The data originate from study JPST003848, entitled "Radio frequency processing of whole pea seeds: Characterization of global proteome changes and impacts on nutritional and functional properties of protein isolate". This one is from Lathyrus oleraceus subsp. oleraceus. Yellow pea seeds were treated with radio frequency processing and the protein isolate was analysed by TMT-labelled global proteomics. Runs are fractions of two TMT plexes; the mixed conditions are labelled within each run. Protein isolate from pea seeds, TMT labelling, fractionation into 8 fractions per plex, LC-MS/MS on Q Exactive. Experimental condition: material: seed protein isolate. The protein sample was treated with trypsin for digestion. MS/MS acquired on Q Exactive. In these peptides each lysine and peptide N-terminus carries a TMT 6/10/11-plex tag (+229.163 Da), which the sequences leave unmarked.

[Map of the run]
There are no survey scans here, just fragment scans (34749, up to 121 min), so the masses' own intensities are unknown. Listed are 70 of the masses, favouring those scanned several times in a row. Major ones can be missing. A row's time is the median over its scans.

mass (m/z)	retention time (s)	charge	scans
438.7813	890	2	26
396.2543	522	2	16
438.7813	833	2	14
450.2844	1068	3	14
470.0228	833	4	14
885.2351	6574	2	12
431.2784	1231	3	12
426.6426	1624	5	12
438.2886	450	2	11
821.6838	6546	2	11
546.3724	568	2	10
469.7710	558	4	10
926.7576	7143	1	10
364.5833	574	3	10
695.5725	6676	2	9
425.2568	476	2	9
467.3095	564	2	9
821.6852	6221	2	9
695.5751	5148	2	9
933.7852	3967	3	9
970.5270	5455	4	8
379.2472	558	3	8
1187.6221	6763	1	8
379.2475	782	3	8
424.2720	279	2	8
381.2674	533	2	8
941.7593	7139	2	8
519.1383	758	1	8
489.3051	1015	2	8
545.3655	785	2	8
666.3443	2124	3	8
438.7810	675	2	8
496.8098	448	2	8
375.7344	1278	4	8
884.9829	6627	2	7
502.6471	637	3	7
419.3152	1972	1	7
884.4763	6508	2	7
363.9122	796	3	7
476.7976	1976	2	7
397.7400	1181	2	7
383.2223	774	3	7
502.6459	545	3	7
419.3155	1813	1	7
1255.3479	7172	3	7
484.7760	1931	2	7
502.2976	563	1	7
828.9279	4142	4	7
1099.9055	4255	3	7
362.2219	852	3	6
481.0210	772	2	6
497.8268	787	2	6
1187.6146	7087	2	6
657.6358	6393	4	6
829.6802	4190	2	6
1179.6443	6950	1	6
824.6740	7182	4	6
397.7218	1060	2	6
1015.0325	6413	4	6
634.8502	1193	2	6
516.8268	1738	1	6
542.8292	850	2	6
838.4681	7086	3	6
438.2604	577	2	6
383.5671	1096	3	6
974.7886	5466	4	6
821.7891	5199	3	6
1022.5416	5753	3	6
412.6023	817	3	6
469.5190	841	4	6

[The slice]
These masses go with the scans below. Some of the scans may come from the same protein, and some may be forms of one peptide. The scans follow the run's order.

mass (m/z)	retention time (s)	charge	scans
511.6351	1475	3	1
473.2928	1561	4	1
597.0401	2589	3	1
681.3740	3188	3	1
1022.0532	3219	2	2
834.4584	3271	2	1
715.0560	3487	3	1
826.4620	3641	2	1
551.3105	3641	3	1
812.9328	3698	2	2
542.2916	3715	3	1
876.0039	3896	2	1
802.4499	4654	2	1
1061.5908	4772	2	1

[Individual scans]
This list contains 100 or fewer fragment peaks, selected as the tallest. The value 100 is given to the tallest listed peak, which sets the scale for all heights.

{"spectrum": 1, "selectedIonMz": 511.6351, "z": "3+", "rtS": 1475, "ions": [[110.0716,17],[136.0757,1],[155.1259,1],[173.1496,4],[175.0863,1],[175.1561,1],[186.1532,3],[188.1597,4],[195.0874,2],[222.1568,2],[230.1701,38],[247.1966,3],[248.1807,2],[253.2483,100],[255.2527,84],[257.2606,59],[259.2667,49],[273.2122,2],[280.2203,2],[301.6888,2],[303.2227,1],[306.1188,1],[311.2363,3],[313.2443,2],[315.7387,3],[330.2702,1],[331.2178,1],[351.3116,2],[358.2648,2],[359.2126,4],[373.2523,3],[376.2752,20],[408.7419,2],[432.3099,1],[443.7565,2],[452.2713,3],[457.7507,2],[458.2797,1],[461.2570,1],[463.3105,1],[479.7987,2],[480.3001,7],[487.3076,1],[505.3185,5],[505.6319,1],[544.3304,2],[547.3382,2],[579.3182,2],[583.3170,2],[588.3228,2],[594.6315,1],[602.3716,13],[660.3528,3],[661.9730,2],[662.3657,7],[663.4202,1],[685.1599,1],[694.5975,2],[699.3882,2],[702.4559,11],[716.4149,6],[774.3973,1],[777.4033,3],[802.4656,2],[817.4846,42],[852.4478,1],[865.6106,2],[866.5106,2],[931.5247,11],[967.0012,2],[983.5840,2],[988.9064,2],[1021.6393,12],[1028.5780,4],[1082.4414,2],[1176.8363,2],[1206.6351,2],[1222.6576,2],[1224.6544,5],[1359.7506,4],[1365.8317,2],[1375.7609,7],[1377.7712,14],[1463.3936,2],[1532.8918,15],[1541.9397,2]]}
Peak annotations: 376.28 [y1], 505.32 [y2], 602.37 [y3], 301.69 [y3²⁺], 716.41 [y4], 702.46 [b2], 817.48 [b3], 931.52 [b4], 1028.58 [b5], 579.32 [b6²⁺], 358.26 [y1-H2O], 487.31 [y2-H2O], 699.39 [y4-NH3], 457.75 [b4-NH3²⁺], 505.63 [prec-H2O³⁺], 1532.89 [prec], 230.17 [tag ion]
Best hit: KDDNPEK
Match probability: 0.99

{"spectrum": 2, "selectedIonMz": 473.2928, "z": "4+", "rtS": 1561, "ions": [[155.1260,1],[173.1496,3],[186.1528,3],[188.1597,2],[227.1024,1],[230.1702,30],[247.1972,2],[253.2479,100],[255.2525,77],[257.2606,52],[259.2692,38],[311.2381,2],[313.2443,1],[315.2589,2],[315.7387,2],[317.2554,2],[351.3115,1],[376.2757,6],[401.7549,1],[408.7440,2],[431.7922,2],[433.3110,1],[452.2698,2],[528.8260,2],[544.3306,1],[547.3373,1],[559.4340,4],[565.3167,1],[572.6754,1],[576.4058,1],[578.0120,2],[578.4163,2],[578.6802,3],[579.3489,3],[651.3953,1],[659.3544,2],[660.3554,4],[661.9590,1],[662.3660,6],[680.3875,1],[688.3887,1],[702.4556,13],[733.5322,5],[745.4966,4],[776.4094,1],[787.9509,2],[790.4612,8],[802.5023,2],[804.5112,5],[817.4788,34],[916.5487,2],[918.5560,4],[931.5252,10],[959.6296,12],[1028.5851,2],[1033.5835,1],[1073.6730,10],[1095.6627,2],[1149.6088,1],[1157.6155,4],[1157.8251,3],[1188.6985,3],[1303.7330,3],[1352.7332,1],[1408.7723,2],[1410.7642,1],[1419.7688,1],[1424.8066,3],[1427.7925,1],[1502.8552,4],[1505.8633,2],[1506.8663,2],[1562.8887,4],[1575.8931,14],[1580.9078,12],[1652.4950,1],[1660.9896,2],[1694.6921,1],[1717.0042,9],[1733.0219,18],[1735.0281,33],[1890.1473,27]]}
Compared with scan 1, this peptide measures about 357.26 Da heavier. The peaks in common include that scan's b2, b3, b4, b5 and y1. Moved by the same mass: scan 1's y3 to 959.63 (y4 here), y4 to 1073.67 (y5 here).
Peak annotations: 376.28 [y1], 733.53 [y2], 431.79 [y3²⁺], 959.63 [y4], 1073.67 [y5], 1188.70 [y6], 1303.73 [y7], 702.46 [b2], 817.48 [b3], 931.53 [b4], 1028.59 [b5], 1157.62 [b6], 528.83 [y5-NH3²⁺], 559.43 [a1], 1890.15 [prec], 230.17 [tag ion]
Best hit: KDDNPEKK
Match probability: 0.99

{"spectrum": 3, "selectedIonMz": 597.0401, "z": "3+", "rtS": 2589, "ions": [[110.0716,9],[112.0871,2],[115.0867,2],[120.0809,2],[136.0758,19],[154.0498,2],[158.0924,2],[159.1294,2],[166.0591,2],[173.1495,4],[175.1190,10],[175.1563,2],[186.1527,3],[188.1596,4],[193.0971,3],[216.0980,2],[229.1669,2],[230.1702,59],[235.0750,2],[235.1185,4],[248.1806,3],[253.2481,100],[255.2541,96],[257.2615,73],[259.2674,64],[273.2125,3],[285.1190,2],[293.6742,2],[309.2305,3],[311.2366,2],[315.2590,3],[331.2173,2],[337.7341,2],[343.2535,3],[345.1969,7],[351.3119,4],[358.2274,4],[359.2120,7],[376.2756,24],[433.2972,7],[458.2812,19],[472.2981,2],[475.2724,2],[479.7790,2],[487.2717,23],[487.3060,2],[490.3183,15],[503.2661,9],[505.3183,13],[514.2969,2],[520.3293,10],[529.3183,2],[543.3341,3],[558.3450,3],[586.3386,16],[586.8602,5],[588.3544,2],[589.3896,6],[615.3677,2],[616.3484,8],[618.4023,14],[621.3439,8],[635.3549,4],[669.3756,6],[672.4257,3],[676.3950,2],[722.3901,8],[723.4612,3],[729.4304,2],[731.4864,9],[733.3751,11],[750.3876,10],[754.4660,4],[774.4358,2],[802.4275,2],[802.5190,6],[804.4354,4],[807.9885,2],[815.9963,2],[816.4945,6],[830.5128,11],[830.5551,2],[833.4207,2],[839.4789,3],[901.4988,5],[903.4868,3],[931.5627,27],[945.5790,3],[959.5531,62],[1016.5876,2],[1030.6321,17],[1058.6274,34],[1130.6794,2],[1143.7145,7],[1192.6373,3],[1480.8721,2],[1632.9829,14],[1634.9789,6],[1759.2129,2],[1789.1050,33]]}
Peak annotations: 376.28 [y1], 505.32 [y2], 618.40 [y3], 731.49 [y4], 830.56 [y5], 345.20 [b1], 830.51 [b3], 959.55 [b4], 1058.63 [b5], 487.31 [y2-H2O], 802.52 [a3], 931.56 [a4], 1030.63 [a5], 1789.11 [prec], 230.17 [tag ion]
Best hit: DKQEVIIEK
Match probability: 0.99

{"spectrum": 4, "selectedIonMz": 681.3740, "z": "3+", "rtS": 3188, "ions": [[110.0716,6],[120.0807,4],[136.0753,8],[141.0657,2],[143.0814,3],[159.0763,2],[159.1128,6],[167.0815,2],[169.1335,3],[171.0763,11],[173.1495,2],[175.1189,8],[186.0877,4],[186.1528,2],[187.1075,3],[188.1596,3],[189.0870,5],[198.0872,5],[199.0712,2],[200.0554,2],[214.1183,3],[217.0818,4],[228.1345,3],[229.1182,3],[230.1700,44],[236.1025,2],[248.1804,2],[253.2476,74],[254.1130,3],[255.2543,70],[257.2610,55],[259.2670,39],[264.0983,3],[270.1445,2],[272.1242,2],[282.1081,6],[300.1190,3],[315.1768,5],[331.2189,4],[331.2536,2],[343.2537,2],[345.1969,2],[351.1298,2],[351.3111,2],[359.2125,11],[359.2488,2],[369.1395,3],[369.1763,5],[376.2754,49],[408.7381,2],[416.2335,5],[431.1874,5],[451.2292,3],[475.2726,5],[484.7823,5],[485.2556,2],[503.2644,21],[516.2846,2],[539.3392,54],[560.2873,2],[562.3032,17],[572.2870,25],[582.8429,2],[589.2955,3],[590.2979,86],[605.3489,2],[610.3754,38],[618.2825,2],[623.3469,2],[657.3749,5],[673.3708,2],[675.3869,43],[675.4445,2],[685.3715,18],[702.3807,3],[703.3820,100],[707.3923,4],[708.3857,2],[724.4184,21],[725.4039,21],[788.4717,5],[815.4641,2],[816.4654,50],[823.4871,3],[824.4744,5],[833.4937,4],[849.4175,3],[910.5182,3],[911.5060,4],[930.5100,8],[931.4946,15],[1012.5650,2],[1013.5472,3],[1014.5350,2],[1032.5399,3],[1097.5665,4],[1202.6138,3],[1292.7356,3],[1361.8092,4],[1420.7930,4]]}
Peak annotations: 376.28 [y1], 539.34 [y2], 610.38 [y3], 724.42 [y4], 823.49 [y5], 910.52 [y6], 359.21 [b1], 416.23 [b2], 503.26 [b3], 590.30 [b4], 703.38 [b5], 816.47 [b6], 930.51 [b7], 359.25 [y1-NH3], 707.39 [y4-NH3], 485.26 [b3-H2O], 572.29 [b4-H2O], 685.37 [b5-H2O], 1013.55 [b8-H2O], 1014.54 [b8-NH3], 1202.61 [b10-NH3], 331.22 [a1], 475.27 [a3], 562.30 [a4], 675.39 [a5], 788.47 [a6], 159.11 [int(SV-CO)], 171.08 [int(TS-H2O)], 186.09 [int(NA)], 187.11 [int(SV)], 189.09 [int(TS)], 214.12 [int(VN)], 228.13 [int(IN)], 136.08 [immonium Y], 230.17 [tag ion]
Best hit: EGSSIINTTSVNAYK
Match probability: 0.90

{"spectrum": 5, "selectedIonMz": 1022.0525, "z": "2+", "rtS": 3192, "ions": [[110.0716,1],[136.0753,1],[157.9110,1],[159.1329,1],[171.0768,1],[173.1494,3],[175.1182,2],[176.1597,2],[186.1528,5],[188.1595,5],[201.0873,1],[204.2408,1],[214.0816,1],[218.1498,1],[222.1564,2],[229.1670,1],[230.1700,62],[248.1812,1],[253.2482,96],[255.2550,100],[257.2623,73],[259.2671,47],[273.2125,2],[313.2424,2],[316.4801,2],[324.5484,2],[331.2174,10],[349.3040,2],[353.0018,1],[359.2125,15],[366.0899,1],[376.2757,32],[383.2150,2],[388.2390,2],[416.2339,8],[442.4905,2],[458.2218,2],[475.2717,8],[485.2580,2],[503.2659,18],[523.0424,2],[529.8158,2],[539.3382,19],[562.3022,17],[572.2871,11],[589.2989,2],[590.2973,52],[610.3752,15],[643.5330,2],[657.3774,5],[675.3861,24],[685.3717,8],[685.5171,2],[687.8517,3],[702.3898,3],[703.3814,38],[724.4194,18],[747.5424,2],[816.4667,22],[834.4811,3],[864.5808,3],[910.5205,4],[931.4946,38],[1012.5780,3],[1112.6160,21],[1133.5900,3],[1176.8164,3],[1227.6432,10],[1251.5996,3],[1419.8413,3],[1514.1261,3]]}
Compared with scan 4, this peptide measures about 0.99 Da heavier. Recurring here: scan 4's b4, b5, b6, y1, y2, y3, y4 and y6. Shifted by that mass: scan 4's b7 to 931.49.
Peak annotations: 376.28 [y1], 539.34 [y2], 610.38 [y3], 724.42 [y4], 910.52 [y6], 1112.62 [y8], 1227.64 [y9], 359.21 [b1], 416.23 [b2], 503.27 [b3], 590.30 [b4], 703.38 [b5], 816.47 [b6], 931.49 [b7], 1133.59 [b9], 485.26 [b3-H2O], 572.29 [b4-H2O], 685.37 [b5-H2O], 331.22 [a1], 388.24 [a2], 475.27 [a3], 562.30 [a4], 675.39 [a5], 136.08 [immonium Y], 230.17 [tag ion]
Best hit: EGSSIIN(deam)TTSVNAYK
Match probability: 0.99

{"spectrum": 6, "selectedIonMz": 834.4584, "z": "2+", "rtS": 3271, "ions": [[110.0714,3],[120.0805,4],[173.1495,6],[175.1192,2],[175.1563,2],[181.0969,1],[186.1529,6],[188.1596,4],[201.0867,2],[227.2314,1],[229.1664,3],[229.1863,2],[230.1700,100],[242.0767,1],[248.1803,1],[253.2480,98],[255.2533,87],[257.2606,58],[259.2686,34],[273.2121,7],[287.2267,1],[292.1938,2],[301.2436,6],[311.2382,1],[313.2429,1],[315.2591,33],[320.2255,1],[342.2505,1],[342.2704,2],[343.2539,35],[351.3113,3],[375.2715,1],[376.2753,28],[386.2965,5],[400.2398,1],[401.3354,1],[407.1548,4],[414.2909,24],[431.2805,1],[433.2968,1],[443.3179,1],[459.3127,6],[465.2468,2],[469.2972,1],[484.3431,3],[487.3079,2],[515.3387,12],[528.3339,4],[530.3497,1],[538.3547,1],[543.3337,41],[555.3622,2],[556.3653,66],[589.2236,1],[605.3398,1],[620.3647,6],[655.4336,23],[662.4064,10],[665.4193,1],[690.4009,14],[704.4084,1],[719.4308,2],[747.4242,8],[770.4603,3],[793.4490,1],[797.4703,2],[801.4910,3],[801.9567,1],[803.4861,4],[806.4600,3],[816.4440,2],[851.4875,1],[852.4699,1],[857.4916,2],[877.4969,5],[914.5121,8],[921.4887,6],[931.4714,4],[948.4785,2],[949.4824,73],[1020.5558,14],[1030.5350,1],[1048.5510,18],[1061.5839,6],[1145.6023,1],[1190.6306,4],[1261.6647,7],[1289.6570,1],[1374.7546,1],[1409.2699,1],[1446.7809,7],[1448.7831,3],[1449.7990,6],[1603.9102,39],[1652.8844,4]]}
Peak annotations: 376.28 [y1], 620.36 [y3], 719.43 [y4], 921.49 [y6], 343.25 [b1], 414.29 [b2], 543.33 [b3], 690.40 [b4], 747.42 [b5], 949.48 [b7], 1048.55 [b8], 1145.60 [b9], 459.31 [y2-CH4SO], 556.37 [y3-CH4SO], 655.43 [y4-CH4SO], 770.46 [y5-CH4SO], 857.49 [y6-CH4SO], 914.51 [y7-CH4SO], 1061.58 [y8-CH4SO], 1190.63 [y9-CH4SO], 1261.66 [y10-CH4SO], 816.44 [b6-H2O], 931.47 [b7-H2O], 1030.54 [b8-H2O], 315.26 [a1], 386.30 [a2], 515.34 [a3], 662.41 [a4], 1020.56 [a8], 407.15 [int(FGSD)], 120.08 [immonium F], 230.17 [tag ion]
Best hit: IAEFGSDVPM(ox)K
Match probability: 0.99

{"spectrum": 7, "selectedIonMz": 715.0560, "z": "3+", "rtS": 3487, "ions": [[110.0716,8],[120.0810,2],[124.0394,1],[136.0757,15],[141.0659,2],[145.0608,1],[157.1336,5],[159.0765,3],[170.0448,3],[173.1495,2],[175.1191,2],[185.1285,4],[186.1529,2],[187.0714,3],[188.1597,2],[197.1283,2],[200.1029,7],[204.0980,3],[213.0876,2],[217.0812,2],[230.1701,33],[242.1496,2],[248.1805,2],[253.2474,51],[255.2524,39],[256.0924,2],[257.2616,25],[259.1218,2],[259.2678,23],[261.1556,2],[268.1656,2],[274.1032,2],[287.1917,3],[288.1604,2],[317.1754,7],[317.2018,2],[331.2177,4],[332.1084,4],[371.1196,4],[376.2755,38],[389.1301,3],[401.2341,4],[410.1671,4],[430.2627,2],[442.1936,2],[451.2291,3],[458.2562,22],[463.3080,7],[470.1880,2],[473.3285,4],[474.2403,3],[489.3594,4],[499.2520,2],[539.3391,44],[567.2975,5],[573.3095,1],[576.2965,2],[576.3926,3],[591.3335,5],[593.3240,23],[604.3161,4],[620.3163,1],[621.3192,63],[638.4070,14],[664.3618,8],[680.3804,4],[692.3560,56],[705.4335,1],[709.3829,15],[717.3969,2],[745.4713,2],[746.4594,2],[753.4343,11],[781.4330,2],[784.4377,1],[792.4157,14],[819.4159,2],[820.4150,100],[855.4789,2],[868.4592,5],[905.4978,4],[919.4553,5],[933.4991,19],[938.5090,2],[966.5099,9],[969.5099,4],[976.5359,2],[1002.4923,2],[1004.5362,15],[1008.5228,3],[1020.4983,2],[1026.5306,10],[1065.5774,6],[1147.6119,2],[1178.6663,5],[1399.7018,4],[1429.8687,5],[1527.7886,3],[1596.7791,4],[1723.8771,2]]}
Peak annotations: 376.28 [y1], 539.34 [y2], 638.41 [y3], 753.43 [y4], 868.46 [y5], 969.51 [y6], 1026.53 [y7], 287.19 [b1], 401.23 [b2], 458.26 [b3], 621.32 [b4], 692.36 [b5], 820.42 [b6], 933.50 [b7], 1004.54 [b8], 1008.52 [y7-H2O], 717.40 [y11-H2O²⁺], 430.26 [a3], 593.32 [a4], 664.36 [a5], 792.42 [a6], 905.50 [a7], 976.54 [a8], 709.38 [prec-NH3³⁺], 141.07 [int(GT-H2O)], 157.13 [int(IA-CO)], 159.08 [int(GT)], 185.13 [int(IA)], 200.10 [int(AQ)], 217.08 [int(TD)], 242.15 [int(QI)], 256.09 [int(GTD-H2O)], 274.10 [int(GTD)], 332.11 [int(TDD)], 389.13 [int(GTDD)], 136.08 [immonium Y], 230.17 [tag ion]
Best hit: GNGYAQIAIGTDDVYK
Match probability: 0.99

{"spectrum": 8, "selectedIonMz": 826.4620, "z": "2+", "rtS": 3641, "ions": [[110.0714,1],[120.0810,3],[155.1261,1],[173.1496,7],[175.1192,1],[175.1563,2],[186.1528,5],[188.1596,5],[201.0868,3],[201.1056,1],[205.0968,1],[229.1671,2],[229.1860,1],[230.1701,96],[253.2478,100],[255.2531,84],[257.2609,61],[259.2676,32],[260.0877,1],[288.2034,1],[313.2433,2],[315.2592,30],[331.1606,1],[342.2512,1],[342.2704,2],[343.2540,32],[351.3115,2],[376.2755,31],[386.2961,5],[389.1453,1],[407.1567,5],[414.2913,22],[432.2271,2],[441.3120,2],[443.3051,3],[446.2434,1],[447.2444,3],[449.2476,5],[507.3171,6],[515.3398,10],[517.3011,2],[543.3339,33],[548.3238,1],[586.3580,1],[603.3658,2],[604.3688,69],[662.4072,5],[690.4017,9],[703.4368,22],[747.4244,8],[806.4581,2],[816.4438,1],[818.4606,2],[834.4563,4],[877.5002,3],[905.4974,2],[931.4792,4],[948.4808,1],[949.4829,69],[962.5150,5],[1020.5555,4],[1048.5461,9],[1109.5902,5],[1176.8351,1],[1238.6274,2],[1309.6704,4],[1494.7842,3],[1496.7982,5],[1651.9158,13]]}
Against scan 6, the neutral mass is about 15.99 Da lighter. Shared peaks include scan 6's b1, b2, b3, b4, b5, b7, b8 and y1. Shifted by that mass: scan 6's y3 to 604.37, y4 to 703.44, y6 to 905.50.
Peak annotations: 376.28 [y1], 507.32 [y2], 604.37 [y3], 703.44 [y4], 818.46 [y5], 905.50 [y6], 962.52 [y7], 1109.59 [y8], 1238.63 [y9], 1309.67 [y10], 343.25 [b1], 414.29 [b2], 543.33 [b3], 690.40 [b4], 747.42 [b5], 834.46 [b6], 949.48 [b7], 1048.55 [b8], 586.36 [y3-H2O], 816.44 [b6-H2O], 931.48 [b7-H2O], 315.26 [a1], 386.30 [a2], 515.34 [a3], 662.41 [a4], 806.46 [a6], 1020.56 [a8], 1651.92 [prec], 201.09 [int(AE)], 205.10 [int(FG)], 260.09 [int(GSD)], 407.16 [int(FGSD)], 120.08 [immonium F], 230.17 [tag ion]
Best hit: IAEFGSDVPMK
Match probability: 0.99

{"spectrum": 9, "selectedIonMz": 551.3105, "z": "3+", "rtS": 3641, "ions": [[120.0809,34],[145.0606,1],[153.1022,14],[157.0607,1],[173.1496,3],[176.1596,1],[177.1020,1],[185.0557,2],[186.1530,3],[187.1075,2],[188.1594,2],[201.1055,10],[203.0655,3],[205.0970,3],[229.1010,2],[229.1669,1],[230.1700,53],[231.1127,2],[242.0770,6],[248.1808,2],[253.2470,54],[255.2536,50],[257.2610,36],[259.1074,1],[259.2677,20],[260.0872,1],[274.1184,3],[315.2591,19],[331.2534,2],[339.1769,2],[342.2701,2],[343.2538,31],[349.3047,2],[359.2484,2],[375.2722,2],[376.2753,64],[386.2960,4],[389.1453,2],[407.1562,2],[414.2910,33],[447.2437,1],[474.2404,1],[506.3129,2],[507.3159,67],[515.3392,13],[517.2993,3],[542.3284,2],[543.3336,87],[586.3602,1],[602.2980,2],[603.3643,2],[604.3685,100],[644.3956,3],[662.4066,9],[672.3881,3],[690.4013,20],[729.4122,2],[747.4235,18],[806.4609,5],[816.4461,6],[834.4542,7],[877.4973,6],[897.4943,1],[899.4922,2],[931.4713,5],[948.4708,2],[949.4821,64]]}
The same neutral mass as scan 8, at another charge and at about the same time. Recurring here: that scan's b3, b4, b5, b6, b7, y1, y2 and y3.
Peak annotations: 376.28 [y1], 507.32 [y2], 604.37 [y3], 343.25 [b1], 414.29 [b2], 543.33 [b3], 690.40 [b4], 747.42 [b5], 834.45 [b6], 949.48 [b7], 359.25 [y1-NH3], 586.36 [y3-H2O], 672.39 [b4-H2O], 729.41 [b5-H2O], 816.45 [b6-H2O], 931.47 [b7-H2O], 315.26 [a1], 386.30 [a2], 515.34 [a3], 662.41 [a4], 806.46 [a6], 145.06 [int(GS)], 177.10 [int(FG-CO)], 185.06 [int(SD-H2O)], 201.11 [int(PM-CO)], 203.07 [int(SD)], 205.10 [int(FG)], 229.10 [int(PM)], 242.08 [int(GSD-H2O)], 260.09 [int(GSD)], 407.16 [int(FGSD)], 120.08 [immonium F], 230.17 [tag ion]
Best hit: IAEFGSDVPMK
Match probability: 0.99

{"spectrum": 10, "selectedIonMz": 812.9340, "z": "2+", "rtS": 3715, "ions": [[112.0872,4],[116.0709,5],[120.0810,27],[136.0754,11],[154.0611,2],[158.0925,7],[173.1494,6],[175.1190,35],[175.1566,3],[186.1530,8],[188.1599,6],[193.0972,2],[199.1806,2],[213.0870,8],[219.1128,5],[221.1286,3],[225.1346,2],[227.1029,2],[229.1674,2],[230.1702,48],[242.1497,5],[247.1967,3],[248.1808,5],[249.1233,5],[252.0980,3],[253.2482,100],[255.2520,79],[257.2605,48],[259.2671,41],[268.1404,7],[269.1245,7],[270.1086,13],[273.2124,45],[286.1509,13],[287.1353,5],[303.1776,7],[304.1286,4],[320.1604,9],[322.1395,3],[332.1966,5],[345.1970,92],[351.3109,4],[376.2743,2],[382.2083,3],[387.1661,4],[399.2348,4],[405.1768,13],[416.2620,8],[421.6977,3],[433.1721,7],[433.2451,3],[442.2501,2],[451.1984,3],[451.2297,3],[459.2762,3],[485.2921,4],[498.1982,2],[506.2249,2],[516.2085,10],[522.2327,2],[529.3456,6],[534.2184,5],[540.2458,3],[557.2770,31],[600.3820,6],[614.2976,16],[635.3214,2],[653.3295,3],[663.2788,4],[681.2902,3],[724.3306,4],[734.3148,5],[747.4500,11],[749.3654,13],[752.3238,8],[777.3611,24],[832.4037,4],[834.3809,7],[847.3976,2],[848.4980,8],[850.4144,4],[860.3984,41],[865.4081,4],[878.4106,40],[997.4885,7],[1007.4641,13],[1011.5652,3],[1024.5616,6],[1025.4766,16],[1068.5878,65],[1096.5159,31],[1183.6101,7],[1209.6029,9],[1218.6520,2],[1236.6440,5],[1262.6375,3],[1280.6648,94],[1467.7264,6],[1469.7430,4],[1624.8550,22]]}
Peak annotations: 175.12 [y1], 303.18 [y2], 416.26 [y3], 529.35 [y4], 600.38 [y5], 747.45 [y6], 848.50 [y7], 1011.57 [y8], 1068.59 [y9], 1183.61 [y10], 1280.66 [y11], 345.20 [b1], 442.25 [b2], 557.28 [b3], 614.30 [b4], 777.36 [b5], 878.41 [b6], 1025.48 [b7], 1096.52 [b8], 1209.60 [b9], 158.09 [y1-NH3], 286.15 [y2-NH3], 399.23 [y3-NH3], 860.40 [b6-H2O], 1007.46 [b7-H2O], 749.37 [a5], 850.41 [a6], 997.49 [a7], 1624.86 [prec], 213.09 [int(PD)], 219.11 [int(FA)], 221.13 [int(TF-CO)], 242.15 [int(IQ)], 249.12 [int(TF)], 270.11 [int(PDG)], 304.13 [int(GYT-H2O)], 320.16 [int(TFA)], 322.14 [int(GYT)], 332.20 [int(FAL)], 433.17 [int(PDGY)], 433.25 [int(TFAL)], 534.22 [int(PDGYT)], 681.29 [int(PDGYTF)], 112.09 [immonium R-NH3], 120.08 [immonium F], 136.08 [immonium Y], 230.17 [tag ion]
Best hit: DPDGYTFALIQR
Match probability: 0.99

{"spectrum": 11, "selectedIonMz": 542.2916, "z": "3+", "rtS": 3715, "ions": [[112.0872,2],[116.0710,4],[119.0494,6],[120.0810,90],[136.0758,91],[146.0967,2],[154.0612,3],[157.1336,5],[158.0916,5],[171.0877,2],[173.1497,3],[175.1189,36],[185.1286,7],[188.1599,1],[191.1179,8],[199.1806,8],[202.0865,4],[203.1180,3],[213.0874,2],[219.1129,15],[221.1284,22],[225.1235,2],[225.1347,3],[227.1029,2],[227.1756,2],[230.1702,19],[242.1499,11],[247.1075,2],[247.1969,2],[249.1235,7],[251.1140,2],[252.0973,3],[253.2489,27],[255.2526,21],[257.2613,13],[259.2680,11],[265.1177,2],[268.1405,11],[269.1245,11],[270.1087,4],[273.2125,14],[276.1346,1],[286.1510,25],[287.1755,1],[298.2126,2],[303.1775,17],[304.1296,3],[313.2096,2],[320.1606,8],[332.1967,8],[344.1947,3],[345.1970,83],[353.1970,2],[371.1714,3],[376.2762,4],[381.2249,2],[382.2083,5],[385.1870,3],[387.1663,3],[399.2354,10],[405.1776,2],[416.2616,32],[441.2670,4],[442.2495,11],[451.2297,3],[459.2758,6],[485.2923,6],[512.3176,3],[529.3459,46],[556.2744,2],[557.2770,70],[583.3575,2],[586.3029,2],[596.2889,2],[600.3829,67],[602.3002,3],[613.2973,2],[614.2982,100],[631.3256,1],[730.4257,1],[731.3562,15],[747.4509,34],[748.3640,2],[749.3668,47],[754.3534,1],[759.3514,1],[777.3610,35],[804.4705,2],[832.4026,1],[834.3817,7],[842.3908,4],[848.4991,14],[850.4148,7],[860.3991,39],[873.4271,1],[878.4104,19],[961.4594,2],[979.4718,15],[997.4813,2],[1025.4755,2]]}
The same neutral mass as scan 10, in a different charge state and at about the same time. Shared peaks include that scan's b7, y1, y2, y3, y4, y5, y6 and y7.
Peak annotations: 175.12 [y1], 303.18 [y2], 416.26 [y3], 529.35 [y4], 600.38 [y5], 747.45 [y6], 848.50 [y7], 345.20 [b1], 442.25 [b2], 557.28 [b3], 614.30 [b4], 777.36 [b5], 878.41 [b6], 1025.48 [b7], 158.09 [y1-NH3], 286.15 [y2-NH3], 399.24 [y3-NH3], 512.32 [y4-NH3], 583.36 [y5-NH3], 730.43 [y6-NH3], 596.29 [b4-H2O], 759.35 [b5-H2O], 860.40 [b6-H2O], 586.30 [a4], 749.37 [a5], 850.41 [a6], 997.48 [a7], 157.13 [int(AL-CO)], 185.13 [int(AL)], 191.12 [int(FA-CO)], 199.18 [int(LI-CO)], 213.09 [int(PD)], 219.11 [int(FA)], 221.13 [int(TF-CO)], 227.18 [int(LI)], 242.15 [int(IQ)], 247.11 [int(YT-H2O)], 249.12 [int(TF)], 265.12 [int(YT)], 270.11 [int(PDG)], 298.21 [int(ALI)], 320.16 [int(TFA)], 332.20 [int(FAL)], 112.09 [immonium R-NH3], 120.08 [immonium F], 136.08 [immonium Y], 230.17 [tag ion]
Best hit: DPDGYTFALIQR
Match probability: 0.99

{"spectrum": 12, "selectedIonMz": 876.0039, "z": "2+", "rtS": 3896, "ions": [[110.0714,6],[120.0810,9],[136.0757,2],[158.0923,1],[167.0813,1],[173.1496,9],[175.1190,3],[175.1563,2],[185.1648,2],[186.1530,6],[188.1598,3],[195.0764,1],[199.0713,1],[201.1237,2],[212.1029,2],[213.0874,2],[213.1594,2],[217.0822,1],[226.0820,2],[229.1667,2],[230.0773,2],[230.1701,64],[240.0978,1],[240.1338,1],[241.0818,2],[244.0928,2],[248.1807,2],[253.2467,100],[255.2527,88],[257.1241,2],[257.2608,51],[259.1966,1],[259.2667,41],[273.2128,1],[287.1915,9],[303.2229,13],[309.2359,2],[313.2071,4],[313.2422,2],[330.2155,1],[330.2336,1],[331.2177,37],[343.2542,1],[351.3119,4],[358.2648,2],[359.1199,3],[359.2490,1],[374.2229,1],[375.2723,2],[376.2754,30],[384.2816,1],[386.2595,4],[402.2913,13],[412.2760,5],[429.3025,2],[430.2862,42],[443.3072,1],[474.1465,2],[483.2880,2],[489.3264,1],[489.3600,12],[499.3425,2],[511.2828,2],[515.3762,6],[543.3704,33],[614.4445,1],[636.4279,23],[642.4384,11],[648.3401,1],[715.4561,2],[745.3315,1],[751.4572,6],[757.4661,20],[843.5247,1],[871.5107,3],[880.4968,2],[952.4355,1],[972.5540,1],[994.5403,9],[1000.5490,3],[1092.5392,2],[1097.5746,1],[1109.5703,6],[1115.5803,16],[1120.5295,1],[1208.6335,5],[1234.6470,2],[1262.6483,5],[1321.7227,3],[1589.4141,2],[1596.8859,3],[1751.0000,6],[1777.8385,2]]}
Peak annotations: 376.28 [y1], 489.36 [y2], 636.43 [y3], 751.46 [y4], 880.50 [y5], 994.54 [y6], 1109.57 [y7], 1208.63 [y8], 1321.72 [y9], 331.22 [b1], 430.29 [b2], 543.37 [b3], 642.44 [b4], 757.47 [b5], 871.51 [b6], 1000.55 [b7], 1115.58 [b8], 1262.65 [b9], 358.26 [y1-H2O], 359.25 [y1-NH3], 1092.54 [y7-NH3], 412.28 [b2-H2O], 1097.57 [b8-H2O], 303.22 [a1], 402.29 [a2], 515.38 [a3], 614.44 [a4], 972.55 [a7], 1234.65 [a9], 1751.00 [prec], 359.12 [int(DNE)], 474.15 [int(DNED)], 120.08 [immonium F], 230.17 [tag ion]
Best hit: TVLVDNEDFLK
Match probability: 0.99

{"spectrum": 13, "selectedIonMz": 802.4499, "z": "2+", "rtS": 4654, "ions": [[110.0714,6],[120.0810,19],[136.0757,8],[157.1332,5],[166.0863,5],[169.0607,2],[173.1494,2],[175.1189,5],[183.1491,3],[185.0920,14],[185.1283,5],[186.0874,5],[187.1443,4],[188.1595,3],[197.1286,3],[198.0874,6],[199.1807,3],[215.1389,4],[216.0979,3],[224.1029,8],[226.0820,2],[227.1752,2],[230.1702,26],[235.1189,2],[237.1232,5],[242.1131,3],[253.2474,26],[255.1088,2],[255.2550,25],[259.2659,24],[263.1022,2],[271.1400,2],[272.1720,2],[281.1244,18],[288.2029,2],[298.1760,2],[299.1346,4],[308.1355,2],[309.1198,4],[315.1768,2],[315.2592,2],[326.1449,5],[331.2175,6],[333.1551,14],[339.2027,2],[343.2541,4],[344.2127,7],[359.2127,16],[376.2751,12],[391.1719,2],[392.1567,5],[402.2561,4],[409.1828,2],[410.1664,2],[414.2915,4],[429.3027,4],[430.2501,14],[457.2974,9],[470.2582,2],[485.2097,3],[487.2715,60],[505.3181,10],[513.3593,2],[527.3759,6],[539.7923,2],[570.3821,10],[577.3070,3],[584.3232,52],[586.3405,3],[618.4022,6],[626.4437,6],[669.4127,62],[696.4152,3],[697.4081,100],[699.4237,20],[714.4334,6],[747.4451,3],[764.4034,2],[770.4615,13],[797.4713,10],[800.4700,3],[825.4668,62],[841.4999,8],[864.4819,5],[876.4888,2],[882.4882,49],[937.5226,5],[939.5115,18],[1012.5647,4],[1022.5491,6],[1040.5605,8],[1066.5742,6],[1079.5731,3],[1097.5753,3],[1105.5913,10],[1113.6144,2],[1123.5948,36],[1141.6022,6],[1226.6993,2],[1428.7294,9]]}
Peak annotations: 166.09 [y1], 237.12 [y2], 359.21 [b1], 430.25 [b2], 487.27 [b3], 584.32 [b4], 697.41 [b5], 825.47 [b6], 882.49 [b7], 939.51 [b8], 1040.56 [b9], 1141.60 [b10], 864.48 [b7-H2O], 1022.55 [b9-H2O], 1123.59 [b10-H2O], 331.22 [a1], 402.26 [a2], 669.41 [a5], 797.47 [a6], 1012.56 [a9], 1113.61 [a10], 157.13 [int(IA-CO)], 185.13 [int(IA)], 186.09 [int(QG)], 187.14 [int(TI-CO)], 197.13 [int(TI-H2O)], 198.09 [int(GGT-H2O)], 199.18 [int(II-CO)], 215.14 [int(TI)], 216.10 [int(GGT)], 227.18 [int(II)], 339.20 [int(PIQ)], 120.08 [immonium F], 230.17 [tag ion]
Best hit: EAGPIQGGTTIIAF
Match probability: 0.99

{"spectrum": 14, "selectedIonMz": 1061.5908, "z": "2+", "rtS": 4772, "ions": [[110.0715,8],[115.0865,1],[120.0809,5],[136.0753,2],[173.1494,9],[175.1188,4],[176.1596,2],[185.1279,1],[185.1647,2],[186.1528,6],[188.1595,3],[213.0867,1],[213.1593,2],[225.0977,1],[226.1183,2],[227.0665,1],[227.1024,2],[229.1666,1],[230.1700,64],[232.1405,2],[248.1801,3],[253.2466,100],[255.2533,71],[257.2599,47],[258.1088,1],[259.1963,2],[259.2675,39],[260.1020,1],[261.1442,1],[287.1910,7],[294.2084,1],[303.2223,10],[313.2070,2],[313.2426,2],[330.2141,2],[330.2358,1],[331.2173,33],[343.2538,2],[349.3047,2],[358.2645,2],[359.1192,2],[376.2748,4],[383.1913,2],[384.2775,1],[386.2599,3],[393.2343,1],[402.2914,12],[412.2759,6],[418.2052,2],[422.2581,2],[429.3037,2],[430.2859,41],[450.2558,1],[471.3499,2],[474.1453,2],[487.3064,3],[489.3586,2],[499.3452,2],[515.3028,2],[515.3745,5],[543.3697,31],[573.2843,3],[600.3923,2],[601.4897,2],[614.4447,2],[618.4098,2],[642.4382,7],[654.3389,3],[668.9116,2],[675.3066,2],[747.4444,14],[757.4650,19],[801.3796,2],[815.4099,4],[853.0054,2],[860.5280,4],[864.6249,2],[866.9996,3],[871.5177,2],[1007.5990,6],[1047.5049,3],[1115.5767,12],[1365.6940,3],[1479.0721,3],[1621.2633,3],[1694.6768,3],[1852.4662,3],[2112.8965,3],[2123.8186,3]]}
Compared with scan 12, this peptide measures about 371.17 Da heavier. The peaks in common include that scan's b1, b2, b3, b4, b5 and b8. Moved by the same mass: that scan's y1 to 747.44 (y4 here), y2 to 860.53 (y5 here), y3 to 1007.60 (y6 here).
Peak annotations: 261.14 [y2], 747.44 [y4], 860.53 [y5], 1007.60 [y6], 331.22 [b1], 430.29 [b2], 543.37 [b3], 642.44 [b4], 757.47 [b5], 1115.58 [b8], 867.00 [b11²⁺], 412.28 [b2-H2O], 303.22 [a1], 402.29 [a2], 515.37 [a3], 614.44 [a4], 359.12 [int(DNE)], 474.15 [int(DNED)], 600.39 [int(LKE)], 120.08 [immonium F], 230.17 [tag ion]
Best hit: TVLVDNEDFLKELE
Match probability: 0.99

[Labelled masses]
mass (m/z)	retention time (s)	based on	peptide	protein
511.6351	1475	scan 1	KDDNPEK	lactoylglutathione lyase (A0A9D5AMM0)
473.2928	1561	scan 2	KDDNPEKK	lactoylglutathione lyase (A0A9D5AMM0)
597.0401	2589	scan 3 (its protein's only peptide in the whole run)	DKQEVIIEK	Translation machinery-associated protein 22 (A0A9D5BLD0) (rests on one peptide)
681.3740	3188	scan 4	EGSSIINTTSVNAYK	NADPH-dependent aldehyde reductase 1 (A0A9D4XPH4)
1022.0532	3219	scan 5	EGSSIIN(deam)TTSVNAYK	NADPH-dependent aldehyde reductase 1 (A0A9D4XPH4)
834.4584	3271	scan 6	IAEFGSDVPM(ox)K	NADPH-dependent aldehyde reductase 1 (A0A9D4XPH4)
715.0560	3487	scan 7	GNGYAQIAIGTDDVYK	lactoylglutathione lyase (A0A9D5AMM0)
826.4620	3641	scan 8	IAEFGSDVPMK	NADPH-dependent aldehyde reductase 1 (A0A9D4XPH4)
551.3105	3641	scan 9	IAEFGSDVPMK	NADPH-dependent aldehyde reductase 1 (A0A9D4XPH4)
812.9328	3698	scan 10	DPDGYTFALIQR	lactoylglutathione lyase (A0A9D5AMM0)
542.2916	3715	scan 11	DPDGYTFALIQR	lactoylglutathione lyase (A0A9D5AMM0)
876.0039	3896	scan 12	TVLVDNEDFLK	lactoylglutathione lyase (A0A9D5AMM0)
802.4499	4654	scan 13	EAGPIQGGTTIIAF	lactoylglutathione lyase (A0A9D5AMM0)
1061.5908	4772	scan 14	TVLVDNEDFLKELE	lactoylglutathione lyase (A0A9D5AMM0)

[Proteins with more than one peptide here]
- Scans 1, 2, 7, 10, 11, 12, 13 and 14: 7 peptides of lactoylglutathione lyase (KIW84_040171, A0A9D5AMM0). These scans cover residues 113-126, 129-140, 175-182, 213-228 and 269-282 of its 282 residues.
- Scans 4, 5, 6, 8 and 9: 2 peptides of NADPH-dependent aldehyde reductase 1 (KIW84_030484, A0A9D4XPH4). These scans cover residues 175-189 and 244-254 of its 293 residues.